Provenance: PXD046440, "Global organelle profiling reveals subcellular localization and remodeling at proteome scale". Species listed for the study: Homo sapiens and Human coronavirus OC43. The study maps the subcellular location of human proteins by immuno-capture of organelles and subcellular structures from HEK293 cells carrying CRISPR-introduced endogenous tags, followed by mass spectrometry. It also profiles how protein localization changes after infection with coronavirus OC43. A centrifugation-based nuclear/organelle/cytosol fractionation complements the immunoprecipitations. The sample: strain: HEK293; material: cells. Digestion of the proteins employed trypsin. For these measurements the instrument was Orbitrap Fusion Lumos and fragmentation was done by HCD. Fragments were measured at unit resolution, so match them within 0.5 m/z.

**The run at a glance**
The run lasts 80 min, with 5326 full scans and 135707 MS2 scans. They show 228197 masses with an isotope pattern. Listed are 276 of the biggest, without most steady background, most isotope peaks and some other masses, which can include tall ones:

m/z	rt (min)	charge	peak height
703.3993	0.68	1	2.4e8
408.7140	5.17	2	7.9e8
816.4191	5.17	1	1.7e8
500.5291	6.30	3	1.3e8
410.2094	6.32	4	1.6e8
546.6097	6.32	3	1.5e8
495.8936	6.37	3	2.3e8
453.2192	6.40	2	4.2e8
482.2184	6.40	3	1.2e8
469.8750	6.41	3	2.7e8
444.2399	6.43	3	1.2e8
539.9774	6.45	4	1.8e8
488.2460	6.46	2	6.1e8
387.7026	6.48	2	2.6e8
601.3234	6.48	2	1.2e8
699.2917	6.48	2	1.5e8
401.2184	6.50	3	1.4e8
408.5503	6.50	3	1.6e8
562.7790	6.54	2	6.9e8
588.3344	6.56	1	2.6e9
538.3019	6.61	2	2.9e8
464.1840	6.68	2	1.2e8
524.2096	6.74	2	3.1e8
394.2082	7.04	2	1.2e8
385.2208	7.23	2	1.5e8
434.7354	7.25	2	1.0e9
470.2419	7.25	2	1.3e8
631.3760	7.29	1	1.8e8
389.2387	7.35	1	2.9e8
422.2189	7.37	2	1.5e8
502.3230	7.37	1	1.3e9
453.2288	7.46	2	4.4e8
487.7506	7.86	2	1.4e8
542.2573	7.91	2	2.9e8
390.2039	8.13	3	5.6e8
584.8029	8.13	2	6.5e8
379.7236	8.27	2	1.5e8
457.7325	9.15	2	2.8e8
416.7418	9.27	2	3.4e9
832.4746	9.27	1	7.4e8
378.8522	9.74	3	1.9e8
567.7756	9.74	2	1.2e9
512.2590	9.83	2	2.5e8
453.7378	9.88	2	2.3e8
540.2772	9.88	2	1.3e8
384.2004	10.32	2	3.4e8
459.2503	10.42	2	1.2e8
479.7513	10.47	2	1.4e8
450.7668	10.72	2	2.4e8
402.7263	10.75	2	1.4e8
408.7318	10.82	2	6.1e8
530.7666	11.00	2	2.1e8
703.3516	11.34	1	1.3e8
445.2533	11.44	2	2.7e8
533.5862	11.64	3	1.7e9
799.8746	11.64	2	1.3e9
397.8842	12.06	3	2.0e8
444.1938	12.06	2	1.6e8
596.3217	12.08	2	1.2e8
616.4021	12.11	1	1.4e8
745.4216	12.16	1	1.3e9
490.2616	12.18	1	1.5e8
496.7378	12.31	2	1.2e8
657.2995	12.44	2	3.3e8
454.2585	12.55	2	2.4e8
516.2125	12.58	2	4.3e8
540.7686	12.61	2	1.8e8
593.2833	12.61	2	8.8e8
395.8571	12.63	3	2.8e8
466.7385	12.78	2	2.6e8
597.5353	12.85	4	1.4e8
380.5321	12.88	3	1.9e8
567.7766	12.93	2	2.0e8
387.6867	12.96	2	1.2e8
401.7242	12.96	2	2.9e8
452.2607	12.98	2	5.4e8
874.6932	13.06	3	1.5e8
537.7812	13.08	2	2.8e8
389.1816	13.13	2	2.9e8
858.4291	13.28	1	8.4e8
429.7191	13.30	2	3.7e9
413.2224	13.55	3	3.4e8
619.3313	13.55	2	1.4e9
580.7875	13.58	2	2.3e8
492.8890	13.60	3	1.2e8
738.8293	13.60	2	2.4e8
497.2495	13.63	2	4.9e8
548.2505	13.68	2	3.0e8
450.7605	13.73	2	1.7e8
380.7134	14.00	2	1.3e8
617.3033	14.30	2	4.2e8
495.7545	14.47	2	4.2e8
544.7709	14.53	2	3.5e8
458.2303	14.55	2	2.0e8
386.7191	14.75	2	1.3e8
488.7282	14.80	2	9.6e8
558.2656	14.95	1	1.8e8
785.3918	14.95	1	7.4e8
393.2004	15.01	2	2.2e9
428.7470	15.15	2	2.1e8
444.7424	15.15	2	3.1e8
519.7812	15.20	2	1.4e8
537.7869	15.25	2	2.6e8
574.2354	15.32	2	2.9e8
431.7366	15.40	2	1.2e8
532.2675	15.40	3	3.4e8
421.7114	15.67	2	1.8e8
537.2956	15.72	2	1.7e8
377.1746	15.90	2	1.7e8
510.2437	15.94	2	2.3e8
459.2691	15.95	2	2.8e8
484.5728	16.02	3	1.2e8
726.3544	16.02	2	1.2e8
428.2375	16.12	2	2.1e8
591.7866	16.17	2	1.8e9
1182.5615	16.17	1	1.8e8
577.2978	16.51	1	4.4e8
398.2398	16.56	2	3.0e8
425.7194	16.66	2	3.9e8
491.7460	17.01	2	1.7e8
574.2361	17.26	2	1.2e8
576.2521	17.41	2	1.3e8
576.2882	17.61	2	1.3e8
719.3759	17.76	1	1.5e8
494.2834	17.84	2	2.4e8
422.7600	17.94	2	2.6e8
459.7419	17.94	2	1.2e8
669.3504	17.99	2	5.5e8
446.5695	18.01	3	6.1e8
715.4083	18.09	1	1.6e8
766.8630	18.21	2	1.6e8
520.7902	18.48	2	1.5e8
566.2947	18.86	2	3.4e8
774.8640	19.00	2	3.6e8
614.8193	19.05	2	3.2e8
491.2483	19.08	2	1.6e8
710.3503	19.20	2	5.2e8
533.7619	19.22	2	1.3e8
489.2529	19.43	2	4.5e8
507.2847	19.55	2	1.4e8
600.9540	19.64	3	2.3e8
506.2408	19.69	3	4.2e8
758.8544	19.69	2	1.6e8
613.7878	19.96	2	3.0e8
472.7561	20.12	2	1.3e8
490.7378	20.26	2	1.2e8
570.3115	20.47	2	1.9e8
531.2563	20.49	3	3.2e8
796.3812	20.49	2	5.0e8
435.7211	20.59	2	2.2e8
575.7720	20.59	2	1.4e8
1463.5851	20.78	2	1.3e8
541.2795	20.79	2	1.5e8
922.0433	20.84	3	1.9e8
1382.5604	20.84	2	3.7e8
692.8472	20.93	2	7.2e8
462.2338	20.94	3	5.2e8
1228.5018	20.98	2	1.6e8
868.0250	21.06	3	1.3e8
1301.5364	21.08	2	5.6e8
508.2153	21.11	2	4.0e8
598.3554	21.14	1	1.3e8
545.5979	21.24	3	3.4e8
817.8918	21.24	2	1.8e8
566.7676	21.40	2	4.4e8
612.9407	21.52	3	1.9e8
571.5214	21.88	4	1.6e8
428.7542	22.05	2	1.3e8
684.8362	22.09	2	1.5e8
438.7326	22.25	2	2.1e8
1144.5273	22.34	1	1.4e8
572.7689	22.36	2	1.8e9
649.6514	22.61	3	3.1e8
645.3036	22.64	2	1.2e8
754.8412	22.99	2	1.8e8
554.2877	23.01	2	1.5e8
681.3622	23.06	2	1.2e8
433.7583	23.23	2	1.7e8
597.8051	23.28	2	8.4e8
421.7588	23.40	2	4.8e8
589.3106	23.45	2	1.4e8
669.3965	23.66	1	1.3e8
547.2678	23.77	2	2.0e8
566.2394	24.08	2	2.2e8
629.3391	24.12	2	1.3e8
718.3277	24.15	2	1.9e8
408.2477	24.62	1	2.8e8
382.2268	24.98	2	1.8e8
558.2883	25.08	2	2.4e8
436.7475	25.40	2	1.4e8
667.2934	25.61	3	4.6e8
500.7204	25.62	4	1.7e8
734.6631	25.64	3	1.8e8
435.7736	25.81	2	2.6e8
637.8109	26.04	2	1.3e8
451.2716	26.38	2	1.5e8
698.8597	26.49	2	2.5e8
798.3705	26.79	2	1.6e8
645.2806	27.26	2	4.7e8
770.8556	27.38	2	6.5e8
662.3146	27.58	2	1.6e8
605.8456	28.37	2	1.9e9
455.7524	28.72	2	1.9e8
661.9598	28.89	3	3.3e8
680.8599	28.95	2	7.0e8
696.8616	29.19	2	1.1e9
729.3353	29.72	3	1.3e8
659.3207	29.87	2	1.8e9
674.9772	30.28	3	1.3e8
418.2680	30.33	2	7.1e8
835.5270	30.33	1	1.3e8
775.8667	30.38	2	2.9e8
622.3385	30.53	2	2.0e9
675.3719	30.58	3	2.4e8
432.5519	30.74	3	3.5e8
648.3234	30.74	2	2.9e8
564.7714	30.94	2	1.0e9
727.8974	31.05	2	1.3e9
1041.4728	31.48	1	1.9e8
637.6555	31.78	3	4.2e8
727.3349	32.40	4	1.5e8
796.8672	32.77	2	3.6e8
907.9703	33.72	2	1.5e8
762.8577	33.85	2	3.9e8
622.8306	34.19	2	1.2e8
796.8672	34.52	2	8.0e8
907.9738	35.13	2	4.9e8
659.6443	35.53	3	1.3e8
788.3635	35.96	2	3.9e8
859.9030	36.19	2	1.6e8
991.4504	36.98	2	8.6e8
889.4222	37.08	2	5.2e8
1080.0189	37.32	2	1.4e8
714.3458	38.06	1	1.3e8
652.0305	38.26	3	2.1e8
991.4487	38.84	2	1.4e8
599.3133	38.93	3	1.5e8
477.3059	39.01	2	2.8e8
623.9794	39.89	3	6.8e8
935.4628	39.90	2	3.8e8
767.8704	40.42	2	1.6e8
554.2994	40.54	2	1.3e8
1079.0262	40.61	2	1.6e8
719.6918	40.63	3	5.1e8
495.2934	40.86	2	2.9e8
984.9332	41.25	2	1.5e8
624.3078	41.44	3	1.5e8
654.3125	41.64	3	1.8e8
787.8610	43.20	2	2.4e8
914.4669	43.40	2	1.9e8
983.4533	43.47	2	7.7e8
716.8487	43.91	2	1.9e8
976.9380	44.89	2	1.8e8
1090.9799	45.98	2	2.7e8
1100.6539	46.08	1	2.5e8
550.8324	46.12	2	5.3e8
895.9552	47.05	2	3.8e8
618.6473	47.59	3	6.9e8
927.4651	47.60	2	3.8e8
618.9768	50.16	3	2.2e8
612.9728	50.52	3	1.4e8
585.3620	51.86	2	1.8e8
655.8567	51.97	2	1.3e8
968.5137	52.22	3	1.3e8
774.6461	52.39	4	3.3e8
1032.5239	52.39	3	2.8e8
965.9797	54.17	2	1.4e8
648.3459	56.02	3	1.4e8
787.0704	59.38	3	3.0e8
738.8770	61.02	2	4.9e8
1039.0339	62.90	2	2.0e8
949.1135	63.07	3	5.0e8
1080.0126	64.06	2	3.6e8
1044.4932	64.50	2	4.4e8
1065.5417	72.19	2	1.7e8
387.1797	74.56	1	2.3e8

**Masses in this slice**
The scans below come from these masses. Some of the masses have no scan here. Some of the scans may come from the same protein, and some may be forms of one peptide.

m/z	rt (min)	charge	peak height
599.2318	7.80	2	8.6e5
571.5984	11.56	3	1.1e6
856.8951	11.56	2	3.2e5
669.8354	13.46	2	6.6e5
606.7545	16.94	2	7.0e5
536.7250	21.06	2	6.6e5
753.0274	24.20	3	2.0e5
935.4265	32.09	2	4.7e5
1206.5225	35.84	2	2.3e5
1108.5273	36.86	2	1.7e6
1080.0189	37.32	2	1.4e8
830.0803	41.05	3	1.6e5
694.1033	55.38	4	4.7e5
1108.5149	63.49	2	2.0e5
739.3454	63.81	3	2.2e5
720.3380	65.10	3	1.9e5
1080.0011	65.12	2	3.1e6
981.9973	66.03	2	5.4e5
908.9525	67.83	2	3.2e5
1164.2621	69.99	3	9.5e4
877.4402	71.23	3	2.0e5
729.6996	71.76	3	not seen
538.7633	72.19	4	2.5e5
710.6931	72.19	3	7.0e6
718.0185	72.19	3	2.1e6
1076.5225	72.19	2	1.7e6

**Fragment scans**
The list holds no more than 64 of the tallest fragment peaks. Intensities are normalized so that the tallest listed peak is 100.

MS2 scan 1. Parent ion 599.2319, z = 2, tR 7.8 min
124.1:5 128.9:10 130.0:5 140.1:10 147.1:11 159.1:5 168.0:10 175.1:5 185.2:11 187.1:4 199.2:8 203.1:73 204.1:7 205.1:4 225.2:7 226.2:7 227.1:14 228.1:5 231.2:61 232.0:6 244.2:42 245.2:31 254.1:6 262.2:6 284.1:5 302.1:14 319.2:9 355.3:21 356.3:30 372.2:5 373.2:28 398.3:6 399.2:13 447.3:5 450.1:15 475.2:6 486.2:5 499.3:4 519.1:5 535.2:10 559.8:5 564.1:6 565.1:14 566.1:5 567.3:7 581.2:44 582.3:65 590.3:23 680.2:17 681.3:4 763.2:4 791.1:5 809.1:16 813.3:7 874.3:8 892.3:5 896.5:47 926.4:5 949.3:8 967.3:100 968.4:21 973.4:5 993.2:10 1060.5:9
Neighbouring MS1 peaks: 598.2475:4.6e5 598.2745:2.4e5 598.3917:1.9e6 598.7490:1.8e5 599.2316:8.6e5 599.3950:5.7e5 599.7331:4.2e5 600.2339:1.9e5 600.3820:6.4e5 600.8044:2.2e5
Candidate: TEASEDDMGDK
ID confidence: 0.99
Protein: Receptor expression-enhancing protein 2 (REEP2, Q9BRK0)
Ions assigned:
  147.1 y1
  203.1 a2
  231.2 b2
  262.2 y2
  284.1 b3-H2O
  302.1 b3
  319.2 y3
  450.1 y4
  565.1 y5
  566.1 y5 isotope
  590.3 precursor-H2O^2+
  680.2 y6
  681.3 y6 isotope
  809.1 y7
  896.5 y8
  949.3 y9-H2O
  967.3 y9
  968.4 y9 isotope

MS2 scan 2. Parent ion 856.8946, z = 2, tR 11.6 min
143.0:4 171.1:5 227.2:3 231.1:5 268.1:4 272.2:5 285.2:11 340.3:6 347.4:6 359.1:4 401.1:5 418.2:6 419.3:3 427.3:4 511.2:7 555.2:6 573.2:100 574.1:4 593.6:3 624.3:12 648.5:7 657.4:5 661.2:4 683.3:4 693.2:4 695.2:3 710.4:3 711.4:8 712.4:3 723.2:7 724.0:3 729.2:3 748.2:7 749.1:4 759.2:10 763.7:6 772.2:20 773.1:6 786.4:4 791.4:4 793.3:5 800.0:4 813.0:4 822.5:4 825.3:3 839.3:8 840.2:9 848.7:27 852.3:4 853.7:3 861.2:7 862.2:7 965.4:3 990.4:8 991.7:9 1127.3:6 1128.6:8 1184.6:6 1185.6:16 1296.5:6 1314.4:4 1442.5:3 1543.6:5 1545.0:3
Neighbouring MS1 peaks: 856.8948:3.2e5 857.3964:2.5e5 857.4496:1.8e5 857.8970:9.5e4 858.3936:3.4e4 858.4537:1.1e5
Candidate: AVTEQGHELSNEERN
ID confidence: 0.99
Protein: 14-3-3 protein beta/alpha (YWHAB, P31946)
Ions assigned:
  143.0 a2
  171.1 b2
  418.2 y3
  511.2 b5-H2O
  661.2 y5
  695.2 a7
  723.2 b7
  724.0 b7 isotope
  748.2 y6
  749.1 y6 isotope
  772.2 y13^2+
  848.7 precursor-NH3^2+
  852.3 b8
  861.2 y7
  965.4 b9
  990.4 y8
  1127.3 y9
  1184.6 y10

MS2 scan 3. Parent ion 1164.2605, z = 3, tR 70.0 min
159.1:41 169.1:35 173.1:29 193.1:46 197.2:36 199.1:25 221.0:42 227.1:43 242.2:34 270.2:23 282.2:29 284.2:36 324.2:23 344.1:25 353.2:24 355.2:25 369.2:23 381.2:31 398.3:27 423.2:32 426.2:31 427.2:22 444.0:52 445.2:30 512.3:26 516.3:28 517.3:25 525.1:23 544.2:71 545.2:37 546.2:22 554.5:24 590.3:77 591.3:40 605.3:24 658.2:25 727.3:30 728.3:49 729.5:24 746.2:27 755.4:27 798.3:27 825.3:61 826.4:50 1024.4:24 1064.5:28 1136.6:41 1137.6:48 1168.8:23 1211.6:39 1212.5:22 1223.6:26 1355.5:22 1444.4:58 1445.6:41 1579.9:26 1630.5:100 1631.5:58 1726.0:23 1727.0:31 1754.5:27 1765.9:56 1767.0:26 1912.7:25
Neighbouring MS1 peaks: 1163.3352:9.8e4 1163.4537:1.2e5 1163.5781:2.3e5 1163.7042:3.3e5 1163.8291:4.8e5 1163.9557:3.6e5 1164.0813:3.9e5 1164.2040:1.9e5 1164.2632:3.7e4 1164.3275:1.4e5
Candidate: RQPELVEGNLPVFVFPTELIFYADDQSTHK isolated at M+1
ID confidence: 0.30
Alternative assignments: RQ[+0.9840]PELVEGNLPVFVFPTELIFYADDQSTHK - 0.15; something unlisted - 0.55
Deamidation and a 13C precursor both add about 1 Da.
Protein: Motile sperm domain-containing protein 1 (MOSPD1, Q9UJG1), if the peptide is right
Ions assigned (top candidate):
  193.1 y3^2+
  284.2 y2
  512.3 b9^2+
  1064.5 y9
  1136.6 b10
  1168.8 y20-H2O^2+
  1211.6 y10
  1212.5 y10 isotope
  1726.0 b15

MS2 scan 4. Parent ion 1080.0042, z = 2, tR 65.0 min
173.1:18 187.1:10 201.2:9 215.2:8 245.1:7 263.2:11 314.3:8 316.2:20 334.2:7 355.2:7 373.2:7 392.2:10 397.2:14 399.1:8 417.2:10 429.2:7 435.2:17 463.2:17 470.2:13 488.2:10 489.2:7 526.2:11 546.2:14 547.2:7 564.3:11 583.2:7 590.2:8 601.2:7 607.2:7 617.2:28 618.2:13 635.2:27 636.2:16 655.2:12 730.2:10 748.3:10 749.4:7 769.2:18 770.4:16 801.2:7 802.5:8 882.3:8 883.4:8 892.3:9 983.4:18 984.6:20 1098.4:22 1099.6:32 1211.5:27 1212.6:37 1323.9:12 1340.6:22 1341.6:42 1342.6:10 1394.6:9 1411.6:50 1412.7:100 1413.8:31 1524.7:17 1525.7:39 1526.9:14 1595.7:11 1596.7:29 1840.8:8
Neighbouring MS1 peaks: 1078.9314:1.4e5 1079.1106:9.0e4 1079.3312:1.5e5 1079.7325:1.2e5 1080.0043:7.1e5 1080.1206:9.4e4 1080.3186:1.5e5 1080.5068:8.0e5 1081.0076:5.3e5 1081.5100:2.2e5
Candidate: TAFDEAIAELDTLNEESYK
ID confidence: 0.99
Protein: 14-3-3 protein beta/alpha (YWHAB, P31946)
Ions assigned:
  173.1 b2
  397.2 y3
  417.2 b4-H2O
  435.2 b4
  526.2 y4
  546.2 b5-H2O
  564.3 b5
  607.2 a6
  617.2 b6-H2O
  618.2 b6-H2O isotope
  635.2 b6
  655.2 y5
  730.2 b7-H2O
  748.3 b7
  769.2 y6
  882.3 y7
  983.4 y8
  1098.4 y9
  1211.5 y10
  1340.6 y11
  1394.6 y12-NH3
  1411.6 y12
  1524.7 y13
  1595.7 y14

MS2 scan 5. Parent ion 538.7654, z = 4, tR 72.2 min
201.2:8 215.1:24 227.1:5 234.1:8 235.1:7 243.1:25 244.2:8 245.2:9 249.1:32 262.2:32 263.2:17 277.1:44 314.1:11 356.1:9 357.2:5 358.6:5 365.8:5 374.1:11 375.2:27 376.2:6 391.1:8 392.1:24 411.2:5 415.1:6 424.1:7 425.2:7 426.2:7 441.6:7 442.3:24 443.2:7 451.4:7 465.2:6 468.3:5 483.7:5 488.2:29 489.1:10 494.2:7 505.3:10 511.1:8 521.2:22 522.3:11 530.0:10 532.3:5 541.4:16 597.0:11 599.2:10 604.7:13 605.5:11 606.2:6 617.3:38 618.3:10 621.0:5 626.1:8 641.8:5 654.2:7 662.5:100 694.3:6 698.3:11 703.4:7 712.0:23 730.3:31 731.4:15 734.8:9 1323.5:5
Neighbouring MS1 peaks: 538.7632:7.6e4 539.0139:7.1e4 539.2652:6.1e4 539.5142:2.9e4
Candidate: IEAELQDIC[+57.0215]NDVLELLDK and a sodium ion in place of a proton (+21.982 Da), position not fixed by the fragments
ID confidence: 0.90
Protein: 14-3-3 protein beta/alpha (YWHAB, P31946)
Ions assigned:
  215.1 a2
  243.1 b2
  245.2 y2-NH3 or y4^2+
  262.2 y2
  314.1 b3
  365.8 y6^2+
  375.2 y3
  376.2 y3 isotope
  443.2 b4
  488.2 y4
  489.1 y4 isotope
  521.2 y9-NH3^2+ or y9-H2O^2+
  530.0 y9^2+
  599.2 y5-H2O
  604.7 b10^2+
  617.3 y5
  618.3 y5 isotope
  662.5 b11^2+
  712.0 b12^2+
  730.3 y6
  731.4 y6 isotope
  734.8 y12^2+
  1323.5 b11

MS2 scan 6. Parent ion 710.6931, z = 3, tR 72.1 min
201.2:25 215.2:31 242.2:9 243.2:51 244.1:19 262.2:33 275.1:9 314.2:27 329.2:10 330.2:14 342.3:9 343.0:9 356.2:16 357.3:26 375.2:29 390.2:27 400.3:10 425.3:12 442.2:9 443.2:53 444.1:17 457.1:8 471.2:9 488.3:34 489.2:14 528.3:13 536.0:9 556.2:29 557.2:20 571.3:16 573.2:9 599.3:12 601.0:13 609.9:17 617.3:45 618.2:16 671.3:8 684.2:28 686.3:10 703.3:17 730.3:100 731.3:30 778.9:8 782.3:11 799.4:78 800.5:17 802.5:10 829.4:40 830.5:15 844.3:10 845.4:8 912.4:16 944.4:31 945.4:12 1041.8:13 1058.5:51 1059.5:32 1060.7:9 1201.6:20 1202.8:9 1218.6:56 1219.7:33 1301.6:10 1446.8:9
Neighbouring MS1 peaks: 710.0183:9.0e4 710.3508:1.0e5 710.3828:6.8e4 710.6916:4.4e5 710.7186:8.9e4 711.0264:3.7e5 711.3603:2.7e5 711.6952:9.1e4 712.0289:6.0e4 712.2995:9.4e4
Relative to scan 5, this peptide measures about 21.98 Da lighter. Recurring here: that scan's b2, b3, b4, y2, y3, y4, y5 and y6. Moved by the same mass: scan 5's b11 to 1301.6.
Candidate: IEAELQDIC[+57.0215]NDVLELLDK
ID confidence: 0.99
Protein: 14-3-3 protein beta/alpha (YWHAB, P31946)
Ions assigned:
  215.2 a2
  243.2 b2
  262.2 y2
  314.2 b3
  375.2 y3
  400.3 b7^2+
  425.3 b4-H2O
  443.2 b4
  444.1 b4 isotope
  488.3 y4
  489.2 y4 isotope
  556.2 b5
  599.3 y5-H2O
  609.9 y10^2+
  617.3 y5
  618.2 y5 isotope
  684.2 b6
  730.3 y6
  731.3 y6 isotope
  778.9 y13-H2O^2+
  782.3 b7-NH3
  799.4 b7
  800.5 b7 isotope
  829.4 y7
  830.5 y7 isotope
  844.3 y14^2+
  912.4 b8
  944.4 y8 or y16^2+
  1058.5 y9
  1059.5 y9 isotope
  1201.6 y10-NH3
  1202.8 y10-NH3 isotope
  1218.6 y10
  1219.7 y10 isotope
  1301.6 b11
  1446.8 y12

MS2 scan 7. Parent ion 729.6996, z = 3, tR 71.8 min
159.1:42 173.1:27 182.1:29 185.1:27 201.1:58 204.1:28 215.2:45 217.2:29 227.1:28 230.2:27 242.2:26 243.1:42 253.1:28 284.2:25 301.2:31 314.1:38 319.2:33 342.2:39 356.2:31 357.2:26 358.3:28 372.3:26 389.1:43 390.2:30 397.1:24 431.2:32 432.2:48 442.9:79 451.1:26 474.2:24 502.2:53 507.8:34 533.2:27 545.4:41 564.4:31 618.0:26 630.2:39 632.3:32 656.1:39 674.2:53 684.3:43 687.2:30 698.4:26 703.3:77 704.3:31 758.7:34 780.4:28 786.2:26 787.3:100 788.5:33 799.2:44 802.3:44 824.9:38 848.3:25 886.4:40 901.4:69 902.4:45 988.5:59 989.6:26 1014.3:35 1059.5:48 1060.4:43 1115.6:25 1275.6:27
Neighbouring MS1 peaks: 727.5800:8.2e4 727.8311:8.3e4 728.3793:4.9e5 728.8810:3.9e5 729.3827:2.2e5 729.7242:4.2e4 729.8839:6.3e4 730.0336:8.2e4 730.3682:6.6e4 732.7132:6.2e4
Relative to scan 6, the neutral mass is about 57.02 Da heavier. Recurring here: scan 6's b2, b3, b6 and b7. Shifted by that mass: scan 6's y2 to 319.2, y3 to 432.2, y4 to 545.4, y5 to 674.2, y6 to 787.3.
Candidate: IEAELQDIC[+57.0215]NDVLELLDK[+57.0215]
ID confidence: 0.50
Alternative assignments: IEAELQDIC[+57.0215]NDVLELLD[+57.0215]K - 0.20; something unlisted - 0.30
Localization is not certain.
Protein: 14-3-3 protein beta/alpha (YWHAB, P31946), if the peptide is right
Ions assigned (top candidate):
  204.1 y1
  215.2 a2
  243.1 b2
  314.1 b3
  319.2 y2
  432.2 y3
  545.4 y4
  674.2 y5
  684.3 b6
  787.3 y6
  788.5 y6 isotope
  799.2 b7
  886.4 y7
  1115.6 y9
  1275.6 y10

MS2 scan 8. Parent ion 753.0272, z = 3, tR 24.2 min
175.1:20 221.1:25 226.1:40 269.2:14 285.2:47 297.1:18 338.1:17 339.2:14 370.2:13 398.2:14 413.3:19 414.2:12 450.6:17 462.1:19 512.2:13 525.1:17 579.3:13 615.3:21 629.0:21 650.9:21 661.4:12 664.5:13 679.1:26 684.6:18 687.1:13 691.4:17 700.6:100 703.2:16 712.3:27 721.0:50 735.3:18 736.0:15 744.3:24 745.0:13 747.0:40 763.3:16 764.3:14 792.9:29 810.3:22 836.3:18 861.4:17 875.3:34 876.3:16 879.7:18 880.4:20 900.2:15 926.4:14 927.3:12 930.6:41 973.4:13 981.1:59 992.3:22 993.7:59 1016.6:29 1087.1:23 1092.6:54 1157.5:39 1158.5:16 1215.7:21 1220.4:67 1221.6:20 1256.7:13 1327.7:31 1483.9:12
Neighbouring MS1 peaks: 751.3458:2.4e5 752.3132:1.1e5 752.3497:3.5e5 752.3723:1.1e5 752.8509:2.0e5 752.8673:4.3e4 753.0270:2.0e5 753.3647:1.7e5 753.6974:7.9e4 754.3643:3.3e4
Candidate: GPAATTSSTGVAVGAEHGEDSLSR
ID confidence: 0.99
Protein: NEDD4 family-interacting protein 2 (NDFIP2, Q9NV92)
Ions assigned:
  175.1 y1
  226.1 b3
  269.2 a4
  297.1 b4
  370.2 a5
  398.2 b5
  462.1 y4
  579.3 b14^2+ or y11^2+
  629.0 y12^2+
  664.5 y13^2+
  747.0 precursor-H2O^3+
  763.3 y7
  792.9 y16^2+
  836.3 y17^2+
  880.4 y18^2+
  900.2 y8
  930.6 y19^2+ or b11
  981.1 y20^2+
  1016.6 y21^2+
  1157.5 y11
  1158.5 y11 isotope
  1256.7 y12
  1327.7 y13

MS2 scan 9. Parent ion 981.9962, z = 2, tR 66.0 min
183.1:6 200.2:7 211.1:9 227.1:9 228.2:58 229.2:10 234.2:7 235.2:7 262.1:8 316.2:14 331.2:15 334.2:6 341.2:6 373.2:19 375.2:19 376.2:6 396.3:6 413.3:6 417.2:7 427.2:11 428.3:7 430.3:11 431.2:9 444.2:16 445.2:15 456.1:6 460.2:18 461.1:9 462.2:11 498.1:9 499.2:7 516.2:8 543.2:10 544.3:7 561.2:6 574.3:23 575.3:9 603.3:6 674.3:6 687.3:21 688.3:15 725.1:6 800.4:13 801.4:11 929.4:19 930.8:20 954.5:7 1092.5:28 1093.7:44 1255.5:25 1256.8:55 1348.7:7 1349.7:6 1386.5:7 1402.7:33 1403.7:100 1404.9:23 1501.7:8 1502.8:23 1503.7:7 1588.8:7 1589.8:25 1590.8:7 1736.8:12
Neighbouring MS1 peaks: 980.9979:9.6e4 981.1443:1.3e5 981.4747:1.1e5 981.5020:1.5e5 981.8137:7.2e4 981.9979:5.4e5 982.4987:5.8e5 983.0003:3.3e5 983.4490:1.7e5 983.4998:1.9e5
Candidate: LNFSVFYYEILNSPEK
ID confidence: 0.99
Protein: 14-3-3 protein beta/alpha (YWHAB, P31946) (or a close relative)
Ions assigned:
  200.2 a2
  211.1 b2-NH3
  228.2 b2
  373.2 y3
  375.2 b3
  376.2 b3 isotope
  444.2 b4-H2O
  460.2 y4
  462.2 b4
  543.2 b5-H2O
  561.2 b5
  574.3 y5
  575.3 y5 isotope
  687.3 y6
  800.4 y7
  929.4 y8
  1092.5 y9
  1255.5 y10
  1402.7 y11
  1501.7 y12
  1588.8 y13

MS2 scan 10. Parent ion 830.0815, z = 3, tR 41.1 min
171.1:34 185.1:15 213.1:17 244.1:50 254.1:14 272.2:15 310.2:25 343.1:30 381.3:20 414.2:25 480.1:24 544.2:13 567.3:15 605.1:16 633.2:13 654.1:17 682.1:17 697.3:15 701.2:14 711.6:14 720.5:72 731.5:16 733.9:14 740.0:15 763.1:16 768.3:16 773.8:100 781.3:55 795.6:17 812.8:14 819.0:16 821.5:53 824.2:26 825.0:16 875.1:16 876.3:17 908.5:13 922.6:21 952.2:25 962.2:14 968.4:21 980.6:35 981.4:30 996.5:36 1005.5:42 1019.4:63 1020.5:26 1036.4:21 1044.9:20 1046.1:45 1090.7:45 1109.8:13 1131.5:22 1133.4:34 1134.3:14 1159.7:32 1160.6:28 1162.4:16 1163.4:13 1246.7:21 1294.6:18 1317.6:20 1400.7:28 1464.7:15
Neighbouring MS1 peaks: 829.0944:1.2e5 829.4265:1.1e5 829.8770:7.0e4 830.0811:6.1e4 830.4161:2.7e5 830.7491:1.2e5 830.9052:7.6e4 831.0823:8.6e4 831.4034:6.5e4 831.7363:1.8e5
Candidate: AVTEQGHELSNEERN[+0.9840]LLSVAYK
ID confidence: 0.75
Alternative assignments: AVTEQGHELSN[+0.9840]EERNLLSVAYK - 0.15
Localization is not certain.
Protein: 14-3-3 protein beta/alpha (YWHAB, P31946)
Ions assigned (top candidate):
  171.1 b2
  244.1 a3
  254.1 b3-H2O
  272.2 b3
  310.2 y2
  381.3 y3
  480.1 y4 or y12^3+
  567.3 y5
  740.0 y19^3+
  773.8 y20^3+
  781.3 b21^3+
  819.0 y14^2+
  824.2 precursor-H2O^3+
  908.5 y8
  952.2 y16^2+
  980.6 y17^2+
  1044.9 y18^2+
  1159.7 y20^2+

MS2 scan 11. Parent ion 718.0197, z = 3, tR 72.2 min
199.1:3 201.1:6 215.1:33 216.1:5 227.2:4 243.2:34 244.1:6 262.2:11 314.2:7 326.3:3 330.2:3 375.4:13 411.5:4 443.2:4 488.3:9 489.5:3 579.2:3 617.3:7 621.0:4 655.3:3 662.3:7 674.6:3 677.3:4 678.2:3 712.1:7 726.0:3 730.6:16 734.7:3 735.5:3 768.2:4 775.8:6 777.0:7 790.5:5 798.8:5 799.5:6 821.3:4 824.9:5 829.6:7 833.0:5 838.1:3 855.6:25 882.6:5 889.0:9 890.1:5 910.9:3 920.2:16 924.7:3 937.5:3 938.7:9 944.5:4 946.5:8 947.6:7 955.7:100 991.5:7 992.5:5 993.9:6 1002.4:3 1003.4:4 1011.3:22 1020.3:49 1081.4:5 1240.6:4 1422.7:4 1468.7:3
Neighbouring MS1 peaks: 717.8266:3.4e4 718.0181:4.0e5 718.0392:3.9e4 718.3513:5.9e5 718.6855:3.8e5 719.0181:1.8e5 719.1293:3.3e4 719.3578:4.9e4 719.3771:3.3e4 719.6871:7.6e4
Candidate: no reliable match

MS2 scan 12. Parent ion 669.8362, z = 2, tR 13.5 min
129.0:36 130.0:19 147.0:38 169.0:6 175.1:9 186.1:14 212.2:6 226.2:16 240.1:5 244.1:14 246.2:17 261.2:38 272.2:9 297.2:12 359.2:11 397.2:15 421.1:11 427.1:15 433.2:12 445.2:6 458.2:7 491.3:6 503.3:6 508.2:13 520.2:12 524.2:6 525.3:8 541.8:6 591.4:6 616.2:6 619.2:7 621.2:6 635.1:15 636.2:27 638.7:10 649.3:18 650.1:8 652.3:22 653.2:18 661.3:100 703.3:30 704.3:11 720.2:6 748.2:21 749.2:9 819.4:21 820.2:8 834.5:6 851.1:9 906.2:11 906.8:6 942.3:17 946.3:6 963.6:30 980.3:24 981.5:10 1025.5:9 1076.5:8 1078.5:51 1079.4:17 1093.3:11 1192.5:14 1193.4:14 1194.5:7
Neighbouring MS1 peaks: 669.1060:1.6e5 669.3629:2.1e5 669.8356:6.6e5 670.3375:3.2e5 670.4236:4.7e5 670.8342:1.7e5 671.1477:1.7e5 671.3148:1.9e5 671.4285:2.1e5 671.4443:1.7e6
Candidate: RYLSEVASGDNK
ID confidence: 0.99
Protein: 14-3-3 protein beta/alpha (YWHAB, P31946)
Ions assigned:
  129.0 a1
  147.0 y1
  244.1 y2-NH3
  261.2 y2
  359.2 y3-NH3
  433.2 b3 or y4
  503.3 b4-NH3
  520.2 y5 or b4
  621.2 a5
  649.3 b5
  650.1 b5 isotope
  748.2 b6
  749.2 b6 isotope
  819.4 y8 or b7
  946.3 b9-NH3
  963.6 b9
  1078.5 b10
  1079.4 b10 isotope
  1192.5 b11

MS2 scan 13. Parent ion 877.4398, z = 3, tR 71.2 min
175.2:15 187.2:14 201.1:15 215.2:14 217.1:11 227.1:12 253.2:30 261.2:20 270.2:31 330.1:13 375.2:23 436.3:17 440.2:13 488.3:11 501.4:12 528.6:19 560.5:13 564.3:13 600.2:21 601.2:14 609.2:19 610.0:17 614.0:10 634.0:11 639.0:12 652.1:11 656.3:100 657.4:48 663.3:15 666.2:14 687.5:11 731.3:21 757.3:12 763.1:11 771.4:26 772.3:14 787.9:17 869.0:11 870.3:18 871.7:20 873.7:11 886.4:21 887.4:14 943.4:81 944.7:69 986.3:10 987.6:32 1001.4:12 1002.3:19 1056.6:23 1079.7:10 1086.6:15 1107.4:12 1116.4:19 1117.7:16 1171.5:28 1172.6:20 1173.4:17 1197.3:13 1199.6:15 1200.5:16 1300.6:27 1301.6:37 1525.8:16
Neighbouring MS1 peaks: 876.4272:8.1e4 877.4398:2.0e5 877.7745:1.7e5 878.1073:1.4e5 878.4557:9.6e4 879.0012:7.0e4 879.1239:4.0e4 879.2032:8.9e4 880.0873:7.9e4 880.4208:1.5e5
Candidate: LRPS[+79.9663]PGSLLDTIEDLGDDPALSLR
ID confidence: 0.90
Protein: Receptor expression-enhancing protein 2 (REEP2, Q9BRK0)
Ions assigned:
  175.2 y1 or b3-H2O^2+
  270.2 b2
  375.2 y3
  436.3 b4-H3PO4
  488.3 y4
  501.4 b9^2+
  560.5 b11-H3PO4^2+
  609.2 b11^2+
  656.3 y6
  657.4 y6 isotope
  771.4 y7
  772.3 y7 isotope
  787.9 b14^2+
  870.3 b8-H2O
  886.4 y8
  887.4 y8 isotope
  943.4 y9
  987.6 b19-H3PO4^2+
  1001.4 b9
  1056.6 y10
  1079.7 b21-H3PO4^2+
  1116.4 b10
  1171.5 y11
  1172.6 y11 isotope
  1199.6 b11-H2O
  1200.5 b11-NH3
  1300.6 y12

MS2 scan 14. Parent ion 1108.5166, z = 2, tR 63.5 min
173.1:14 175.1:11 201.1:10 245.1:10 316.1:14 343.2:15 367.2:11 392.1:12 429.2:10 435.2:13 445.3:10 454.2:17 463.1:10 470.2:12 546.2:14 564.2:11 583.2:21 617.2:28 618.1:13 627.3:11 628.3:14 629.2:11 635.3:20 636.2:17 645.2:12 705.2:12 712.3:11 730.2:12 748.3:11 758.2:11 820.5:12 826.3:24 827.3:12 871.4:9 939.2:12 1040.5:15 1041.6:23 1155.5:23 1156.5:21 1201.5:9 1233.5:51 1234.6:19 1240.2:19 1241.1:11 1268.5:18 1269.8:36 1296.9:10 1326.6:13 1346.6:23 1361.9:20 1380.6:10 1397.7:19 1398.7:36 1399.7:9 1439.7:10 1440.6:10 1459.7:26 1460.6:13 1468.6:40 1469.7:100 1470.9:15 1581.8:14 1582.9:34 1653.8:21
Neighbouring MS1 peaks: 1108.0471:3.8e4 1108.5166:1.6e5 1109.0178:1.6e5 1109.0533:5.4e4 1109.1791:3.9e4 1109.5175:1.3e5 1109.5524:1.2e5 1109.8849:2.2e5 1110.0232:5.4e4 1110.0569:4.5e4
Candidate: unidentified

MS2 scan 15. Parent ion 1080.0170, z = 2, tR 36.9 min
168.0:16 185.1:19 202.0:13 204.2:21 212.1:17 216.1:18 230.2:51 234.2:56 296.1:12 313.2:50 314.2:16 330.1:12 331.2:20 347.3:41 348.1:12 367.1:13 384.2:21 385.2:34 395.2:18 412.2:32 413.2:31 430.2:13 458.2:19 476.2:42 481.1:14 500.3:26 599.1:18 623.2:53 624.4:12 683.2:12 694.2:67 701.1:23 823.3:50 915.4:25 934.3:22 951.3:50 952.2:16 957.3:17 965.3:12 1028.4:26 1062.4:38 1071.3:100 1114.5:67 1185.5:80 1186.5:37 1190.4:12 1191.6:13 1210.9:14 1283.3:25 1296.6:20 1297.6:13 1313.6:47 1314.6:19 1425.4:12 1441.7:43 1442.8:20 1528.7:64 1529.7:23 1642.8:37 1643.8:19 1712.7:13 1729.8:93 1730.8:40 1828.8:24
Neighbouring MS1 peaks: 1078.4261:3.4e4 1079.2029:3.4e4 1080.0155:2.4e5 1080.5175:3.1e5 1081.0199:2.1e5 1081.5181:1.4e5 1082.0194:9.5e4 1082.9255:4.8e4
Candidate: QTTVSNSQQAYQEAFEISK
ID confidence: 0.99
Protein: 14-3-3 protein beta/alpha (YWHAB, P31946)
Ions assigned:
  202.0 a2
  212.1 b2-H2O
  216.1 y2-H2O
  230.2 b2
  234.2 y2
  313.2 b3-H2O
  330.1 y3-NH3
  331.2 b3
  347.3 y3
  412.2 b4-H2O
  430.2 b4
  458.2 y4-H2O
  476.2 y4
  500.3 b5-NH3
  623.2 y5
  624.4 y5 isotope
  694.2 y6
  701.1 b7-NH3
  823.3 y7
  915.4 y16^2+
  934.3 y8-NH3
  951.3 y8
  952.2 y8 isotope
  957.3 b9-NH3
  965.3 y17^2+
  1028.4 b10-NH3
  1071.3 precursor-H2O^2+
  1114.5 y9
  1185.5 y10
  1186.5 y10 isotope
  1191.6 b11-NH3
  1296.6 y11-NH3
  1297.6 y11-NH3 isotope
  1313.6 y11
  1314.6 y11 isotope
  1441.7 y12
  1442.8 y12 isotope
  1528.7 y13
  1529.7 y13 isotope
  1642.8 y14
  1643.8 y14 isotope
  1729.8 y15
  1730.8 y15 isotope
  1828.8 y16

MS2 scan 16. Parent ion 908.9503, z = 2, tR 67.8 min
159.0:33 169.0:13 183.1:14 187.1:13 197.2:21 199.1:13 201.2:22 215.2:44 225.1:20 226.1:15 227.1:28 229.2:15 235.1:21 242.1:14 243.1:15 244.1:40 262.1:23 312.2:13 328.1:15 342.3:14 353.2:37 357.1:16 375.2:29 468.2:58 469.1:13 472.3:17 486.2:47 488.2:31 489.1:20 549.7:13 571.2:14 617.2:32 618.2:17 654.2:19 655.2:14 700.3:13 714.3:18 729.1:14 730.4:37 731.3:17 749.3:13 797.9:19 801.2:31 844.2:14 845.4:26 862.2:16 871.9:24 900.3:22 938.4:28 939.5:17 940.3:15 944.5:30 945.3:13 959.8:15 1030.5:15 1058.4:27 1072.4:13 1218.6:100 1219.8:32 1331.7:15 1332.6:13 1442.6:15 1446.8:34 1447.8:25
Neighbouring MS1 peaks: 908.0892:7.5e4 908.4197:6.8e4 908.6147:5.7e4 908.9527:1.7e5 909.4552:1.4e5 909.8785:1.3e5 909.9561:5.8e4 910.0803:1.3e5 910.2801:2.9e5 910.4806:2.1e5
Relative to scan 6, this peptide measures about 313.17 Da lighter. The peaks in common include scan 6's y2, y3, y4, y5, y6, y9, y10 and y12. Moved by the same mass: scan 6's b5 to 243.1 (b2 here), b7 to 486.2 (b4 here).
Candidate: ELQDIC[+57.0215]NDVLELLDK
ID confidence: 0.99
Protein: 14-3-3 protein beta/alpha (YWHAB, P31946)
Ions assigned:
  215.2 a2
  225.1 b2-H2O
  243.1 b2
  244.1 y2-H2O
  262.1 y2
  353.2 b3-H2O
  357.1 y3-H2O
  375.2 y3
  468.2 b4-H2O
  486.2 b4
  488.2 y4
  571.2 a5
  617.2 y5
  618.2 y5 isotope
  730.4 y6
  944.5 y8
  945.3 y8 isotope
  1058.4 y9
  1218.6 y10
  1219.8 y10 isotope
  1331.7 y11
  1332.6 y11 isotope
  1442.6 b12
  1446.8 y12
  1447.8 y12 isotope

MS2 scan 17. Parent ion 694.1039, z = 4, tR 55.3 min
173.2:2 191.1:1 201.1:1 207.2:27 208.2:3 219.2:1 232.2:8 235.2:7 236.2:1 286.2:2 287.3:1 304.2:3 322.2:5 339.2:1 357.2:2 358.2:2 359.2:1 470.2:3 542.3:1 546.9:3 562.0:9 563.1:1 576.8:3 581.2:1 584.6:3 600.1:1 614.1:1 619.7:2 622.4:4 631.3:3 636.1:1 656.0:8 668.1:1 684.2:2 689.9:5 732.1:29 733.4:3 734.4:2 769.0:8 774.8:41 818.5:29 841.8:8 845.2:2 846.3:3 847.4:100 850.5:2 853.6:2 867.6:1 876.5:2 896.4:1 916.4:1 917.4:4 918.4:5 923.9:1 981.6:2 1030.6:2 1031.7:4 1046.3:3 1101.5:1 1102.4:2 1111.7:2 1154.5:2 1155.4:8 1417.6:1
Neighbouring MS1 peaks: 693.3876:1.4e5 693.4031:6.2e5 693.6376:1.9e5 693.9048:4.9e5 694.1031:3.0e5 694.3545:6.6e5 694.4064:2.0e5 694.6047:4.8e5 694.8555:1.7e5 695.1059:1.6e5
Candidate: SFSMQDLTLIRDEDALPLQRPDGR
ID confidence: 0.99
Protein: Receptor expression-enhancing protein 2 (REEP2, Q9BRK0)
Ions assigned:
  207.2 a2
  232.2 y2
  235.2 b2
  304.2 b3-H2O
  322.2 b3
  546.9 y14^3+
  562.0 y10^2+
  584.6 y15^3+
  619.7 y11^2+
  656.0 y17^3+
  689.9 precursor-H2O^4+
  732.1 y19^3+
  774.8 y20^3+
  818.5 y21^3+
  847.4 y22^3+
  918.4 b16^2+

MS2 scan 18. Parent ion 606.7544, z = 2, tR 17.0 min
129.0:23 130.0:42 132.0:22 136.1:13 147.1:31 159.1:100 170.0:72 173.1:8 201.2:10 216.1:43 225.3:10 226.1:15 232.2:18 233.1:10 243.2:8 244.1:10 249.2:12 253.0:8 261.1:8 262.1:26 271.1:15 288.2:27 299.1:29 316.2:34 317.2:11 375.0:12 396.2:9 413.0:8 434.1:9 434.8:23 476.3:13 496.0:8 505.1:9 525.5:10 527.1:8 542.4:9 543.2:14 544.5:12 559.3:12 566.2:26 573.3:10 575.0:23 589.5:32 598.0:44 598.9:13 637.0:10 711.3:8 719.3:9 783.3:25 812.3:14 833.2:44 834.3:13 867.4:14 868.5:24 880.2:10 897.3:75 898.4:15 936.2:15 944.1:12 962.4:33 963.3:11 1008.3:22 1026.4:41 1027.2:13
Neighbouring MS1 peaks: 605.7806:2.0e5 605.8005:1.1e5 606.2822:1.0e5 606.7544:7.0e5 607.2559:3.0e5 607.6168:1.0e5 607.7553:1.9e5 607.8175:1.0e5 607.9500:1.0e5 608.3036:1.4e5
Candidate: WENC[+57.0215]M[+15.9949]TIDK
ID confidence: 0.99
Protein: Plasma alpha-L-fucosidase (FUCA2, Q9BTY2)
Ions assigned:
  129.0 y1-H2O
  147.1 y1
  244.1 y2-H2O
  262.1 y2
  288.2 a2
  316.2 b2
  413.0 b3-NH3
  476.3 y4
  598.0 precursor-H2O^2+
  719.3 b5-H2O
  783.3 y6
  897.3 y7
  898.4 y7 isotope
  1026.4 y8
  1027.2 y8 isotope

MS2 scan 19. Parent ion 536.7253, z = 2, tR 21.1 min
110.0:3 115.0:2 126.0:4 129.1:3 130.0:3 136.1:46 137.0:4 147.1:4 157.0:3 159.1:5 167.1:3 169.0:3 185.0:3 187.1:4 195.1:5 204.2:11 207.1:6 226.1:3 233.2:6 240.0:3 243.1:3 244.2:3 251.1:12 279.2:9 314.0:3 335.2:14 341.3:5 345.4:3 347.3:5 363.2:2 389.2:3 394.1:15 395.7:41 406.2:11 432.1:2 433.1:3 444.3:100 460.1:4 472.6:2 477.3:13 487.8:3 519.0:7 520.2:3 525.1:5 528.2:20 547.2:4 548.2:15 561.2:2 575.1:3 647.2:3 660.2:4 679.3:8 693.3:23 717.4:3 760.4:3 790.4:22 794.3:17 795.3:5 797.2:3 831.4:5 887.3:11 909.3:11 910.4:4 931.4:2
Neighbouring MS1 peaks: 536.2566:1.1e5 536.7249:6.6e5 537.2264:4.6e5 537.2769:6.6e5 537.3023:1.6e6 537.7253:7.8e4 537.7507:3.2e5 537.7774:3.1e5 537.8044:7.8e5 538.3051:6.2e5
Candidate: YDDMAAAM[+57.0215]K
ID confidence: 0.70
Alternative assignments: something unlisted - 0.30
Protein: 14-3-3 protein beta/alpha (YWHAB, P31946) (or a close relative), if the peptide is right
Ions assigned:
  129.1 y1-H2O
  147.1 y1
  251.1 a2
  279.2 b2
  335.2 y2
  389.2 y3-NH3
  394.1 b3
  406.2 y3
  477.3 y4
  525.1 b4
  548.2 y5
  679.3 y6
  794.3 y7
  795.3 y7 isotope
  909.3 y8
  910.4 y8 isotope

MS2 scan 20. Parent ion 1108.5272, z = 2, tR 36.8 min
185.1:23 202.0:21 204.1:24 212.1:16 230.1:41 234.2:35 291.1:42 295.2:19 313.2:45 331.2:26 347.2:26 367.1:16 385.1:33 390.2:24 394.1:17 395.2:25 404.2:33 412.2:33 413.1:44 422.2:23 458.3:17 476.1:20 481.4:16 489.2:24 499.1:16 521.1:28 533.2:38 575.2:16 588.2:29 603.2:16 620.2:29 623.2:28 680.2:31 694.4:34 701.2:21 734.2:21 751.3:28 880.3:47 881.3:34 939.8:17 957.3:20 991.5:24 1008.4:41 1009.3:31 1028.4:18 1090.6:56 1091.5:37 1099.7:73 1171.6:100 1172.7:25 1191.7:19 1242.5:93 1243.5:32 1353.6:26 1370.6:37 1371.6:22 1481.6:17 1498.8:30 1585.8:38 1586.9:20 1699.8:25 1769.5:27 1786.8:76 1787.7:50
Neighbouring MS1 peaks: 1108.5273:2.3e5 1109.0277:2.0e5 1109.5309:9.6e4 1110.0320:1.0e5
Relative to scan 15, the neutral mass is about 57.02 Da heavier. Recurring here: scan 15's b2 and b3. Moved by the same mass: scan 15's y2 to 291.1, y3 to 404.2, y4 to 533.2, y5 to 680.2, y6 to 751.3.
Candidate: QTTVSNSQQAYQEAFEISK[+57.0215]
ID confidence: 0.65
Alternative assignments: something unlisted - 0.35
Protein: 14-3-3 protein beta/alpha (YWHAB, P31946), if the peptide is right
Ions assigned:
  202.0 a2
  204.1 y1
  212.1 b2-H2O
  230.1 b2
  291.1 y2
  313.2 b3-H2O
  331.2 b3
  404.2 y3
  412.2 b4-H2O
  413.1 b4-NH3
  489.2 a5
  499.1 b5-H2O
  533.2 y4
  603.2 a6
  680.2 y5
  701.2 b7-NH3
  751.3 y6
  880.3 y7
  881.3 y7 isotope
  991.5 y8-NH3
  1008.4 y8
  1009.3 y8 isotope
  1028.4 b10-NH3
  1099.7 precursor-H2O^2+
  1171.6 y9
  1172.7 y9 isotope
  1242.5 y10
  1243.5 y10 isotope
  1353.6 y11-NH3
  1370.6 y11
  1371.6 y11 isotope
  1481.6 y12-NH3
  1498.8 y12
  1585.8 y13
  1586.9 y13 isotope
  1699.8 y14
  1786.8 y15
  1787.7 y15 isotope

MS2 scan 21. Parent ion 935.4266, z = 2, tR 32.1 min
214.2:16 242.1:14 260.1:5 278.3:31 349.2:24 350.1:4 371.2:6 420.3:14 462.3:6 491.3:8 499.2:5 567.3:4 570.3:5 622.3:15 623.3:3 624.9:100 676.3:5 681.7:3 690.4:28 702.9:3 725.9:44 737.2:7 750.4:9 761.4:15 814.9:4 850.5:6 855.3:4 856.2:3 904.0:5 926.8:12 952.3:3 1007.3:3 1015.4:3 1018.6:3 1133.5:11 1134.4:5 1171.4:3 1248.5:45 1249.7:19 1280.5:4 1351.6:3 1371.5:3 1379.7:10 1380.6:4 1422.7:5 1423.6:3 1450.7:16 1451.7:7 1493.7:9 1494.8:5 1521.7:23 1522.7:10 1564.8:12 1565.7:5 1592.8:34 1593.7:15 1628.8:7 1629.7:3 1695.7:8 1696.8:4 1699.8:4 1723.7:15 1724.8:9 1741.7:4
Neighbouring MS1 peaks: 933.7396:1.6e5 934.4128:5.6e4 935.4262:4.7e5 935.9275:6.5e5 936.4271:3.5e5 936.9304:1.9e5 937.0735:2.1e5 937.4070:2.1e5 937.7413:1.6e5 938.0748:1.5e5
Candidate: [+57.0215]-LAEQAERYDDMAAAMK
ID confidence: 0.75
Alternative assignments: something unlisted - 0.25
Protein: 14-3-3 protein beta/alpha (YWHAB, P31946) (or a close relative), if the peptide is right
Ions assigned:
  214.2 a2
  242.1 b2
  278.3 y2
  349.2 y3
  350.1 y3 isotope
  371.2 b3
  420.3 y4
  491.3 y5
  567.3 b9^2+
  570.3 b5
  622.3 y6
  623.3 y6 isotope
  624.9 b10^2+
  690.4 b11^2+
  725.9 b12^2+
  737.2 y7
  750.4 y13^2+
  761.4 b13^2+
  814.9 y14^2+
  850.5 y15^2+
  1015.4 y9
  1018.6 b8
  1133.5 b9
  1134.4 b9 isotope
  1171.4 y10
  1248.5 b10
  1249.7 b10 isotope
  1351.6 a11
  1371.5 y12
  1379.7 b11
  1380.6 b11 isotope
  1422.7 a12
  1450.7 b12
  1451.7 b12 isotope
  1493.7 a13
  1521.7 b13
  1522.7 b13 isotope
  1564.8 a14
  1592.8 b14
  1593.7 b14 isotope
  1628.8 y14
  1629.7 y14 isotope
  1695.7 a15
  1699.8 y15
  1723.7 b15
  1724.8 b15 isotope

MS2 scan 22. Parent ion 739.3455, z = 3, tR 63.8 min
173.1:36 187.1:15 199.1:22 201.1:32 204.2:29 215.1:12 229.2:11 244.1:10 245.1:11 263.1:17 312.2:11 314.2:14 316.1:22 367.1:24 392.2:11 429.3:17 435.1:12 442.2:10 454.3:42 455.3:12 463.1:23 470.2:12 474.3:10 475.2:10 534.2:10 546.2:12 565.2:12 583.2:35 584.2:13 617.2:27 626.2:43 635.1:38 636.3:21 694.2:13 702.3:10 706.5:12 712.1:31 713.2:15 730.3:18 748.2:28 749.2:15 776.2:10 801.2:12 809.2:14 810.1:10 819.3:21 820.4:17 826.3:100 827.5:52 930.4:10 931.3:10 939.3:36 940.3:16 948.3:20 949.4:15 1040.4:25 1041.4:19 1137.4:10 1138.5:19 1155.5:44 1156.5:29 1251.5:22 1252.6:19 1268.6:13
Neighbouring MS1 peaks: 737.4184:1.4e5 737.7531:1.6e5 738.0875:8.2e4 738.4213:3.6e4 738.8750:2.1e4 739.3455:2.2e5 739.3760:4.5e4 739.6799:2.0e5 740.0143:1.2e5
Candidate: unassigned

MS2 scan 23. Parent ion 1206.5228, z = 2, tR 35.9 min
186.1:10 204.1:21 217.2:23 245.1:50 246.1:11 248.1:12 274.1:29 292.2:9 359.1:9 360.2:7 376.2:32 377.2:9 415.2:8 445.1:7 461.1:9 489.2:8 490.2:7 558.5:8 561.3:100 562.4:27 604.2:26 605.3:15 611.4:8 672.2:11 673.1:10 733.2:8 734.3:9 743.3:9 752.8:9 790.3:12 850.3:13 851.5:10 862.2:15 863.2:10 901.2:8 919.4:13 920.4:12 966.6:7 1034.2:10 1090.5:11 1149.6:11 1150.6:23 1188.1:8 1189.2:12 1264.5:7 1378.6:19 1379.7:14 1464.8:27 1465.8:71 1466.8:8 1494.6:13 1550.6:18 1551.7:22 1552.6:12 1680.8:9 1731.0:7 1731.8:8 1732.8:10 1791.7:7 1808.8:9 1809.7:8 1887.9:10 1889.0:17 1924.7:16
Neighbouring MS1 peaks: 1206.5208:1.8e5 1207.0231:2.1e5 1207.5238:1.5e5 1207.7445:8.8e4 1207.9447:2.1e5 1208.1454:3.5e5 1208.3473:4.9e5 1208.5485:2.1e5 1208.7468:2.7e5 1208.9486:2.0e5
Candidate: PFMLDEEGDTQTEETQPSETK
ID confidence: 0.99
Protein: Eukaryotic translation initiation factor 2 subunit 2 (EIF2S2, P20042)
Ions assigned:
  217.2 a2
  245.1 b2
  248.1 y2
  359.1 y3-H2O or b3-NH3
  376.2 b3
  489.2 b4
  561.3 y5
  562.4 y5 isotope
  604.2 b5
  672.2 y6-NH3
  733.2 b6
  790.3 y7
  862.2 b7
  863.2 b7 isotope
  901.2 b8-H2O
  919.4 y8 or b8
  1149.6 y10
  1378.6 y12
  1379.7 y12 isotope
  1550.6 y14
  1791.7 y16-NH3
  1808.8 y16
  1809.7 y16 isotope

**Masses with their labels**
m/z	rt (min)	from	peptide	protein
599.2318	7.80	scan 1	TEASEDDMGDK	REEP2
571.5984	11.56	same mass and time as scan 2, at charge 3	AVTEQGHELSNEERN	YWHAB
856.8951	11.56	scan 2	AVTEQGHELSNEERN	YWHAB
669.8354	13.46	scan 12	RYLSEVASGDNK	YWHAB
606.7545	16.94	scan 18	WENC[+57.0215]M[+15.9949]TIDK	FUCA2
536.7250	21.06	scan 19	YDDMAAAM[+57.0215]K (uncertain)	YWHAB (or a close relative), if the peptide is right
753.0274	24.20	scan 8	GPAATTSSTGVAVGAEHGEDSLSR	NDFIP2
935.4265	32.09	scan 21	[+57.0215]-LAEQAERYDDMAAAMK (uncertain)	YWHAB (or a close relative), if the peptide is right
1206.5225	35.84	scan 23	PFMLDEEGDTQTEETQPSETK	EIF2S2
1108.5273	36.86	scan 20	QTTVSNSQQAYQEAFEISK[+57.0215] (uncertain)	YWHAB, if the peptide is right
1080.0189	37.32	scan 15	QTTVSNSQQAYQEAFEISK	YWHAB
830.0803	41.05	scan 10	AVTEQGHELSNEERN[+0.9840]LLSVAYK (site uncertain)	YWHAB
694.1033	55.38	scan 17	SFSMQDLTLIRDEDALPLQRPDGR	REEP2
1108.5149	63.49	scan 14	not assigned	-
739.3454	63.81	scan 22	not assigned	-
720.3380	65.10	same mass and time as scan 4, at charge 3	TAFDEAIAELDTLNEESYK	YWHAB
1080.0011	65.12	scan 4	TAFDEAIAELDTLNEESYK	YWHAB
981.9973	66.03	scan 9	LNFSVFYYEILNSPEK	YWHAB (or a close relative)
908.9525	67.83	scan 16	ELQDIC[+57.0215]NDVLELLDK	YWHAB
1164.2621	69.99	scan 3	RQPELVEGNLPVFVFPTELIFYADDQSTHK isolated at M+1 (only a guess)	MOSPD1, if the peptide is right
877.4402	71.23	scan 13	LRPS[+79.9663]PGSLLDTIEDLGDDPALSLR	REEP2
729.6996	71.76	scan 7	IEAELQDIC[+57.0215]NDVLELLDK[+57.0215] (uncertain)	YWHAB, if the peptide is right
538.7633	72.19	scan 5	IEAELQDIC[+57.0215]NDVLELLDK with a sodium ion in place of a proton (+21.982 Da); the site is not settled	YWHAB
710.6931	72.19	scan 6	IEAELQDIC[+57.0215]NDVLELLDK	YWHAB
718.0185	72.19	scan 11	not assigned	-
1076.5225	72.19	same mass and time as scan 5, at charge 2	IEAELQDIC[+57.0215]NDVLELLDK, carrying a sodium ion in place of a proton (+21.982 Da) at an undetermined site	YWHAB

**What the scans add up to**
- Scans 1, 13 and 17: 3 peptides of Receptor expression-enhancing protein 2 (REEP2, Q9BRK0). These scans cover residues 148-195 and 205-215 of its 252 residues.
- Scans 2, 4, 5, 6, 9, 10, 12, 15 and 16: 8 peptides of 14-3-3 protein beta/alpha (YWHAB, P31946). These scans cover residues 30-51, 88-105, 129-159, 174-189 and 196-214 of its 246 residues. 1 of the peptides could also come from a close relative. Scans 7, 19, 20 and 21 may belong here too.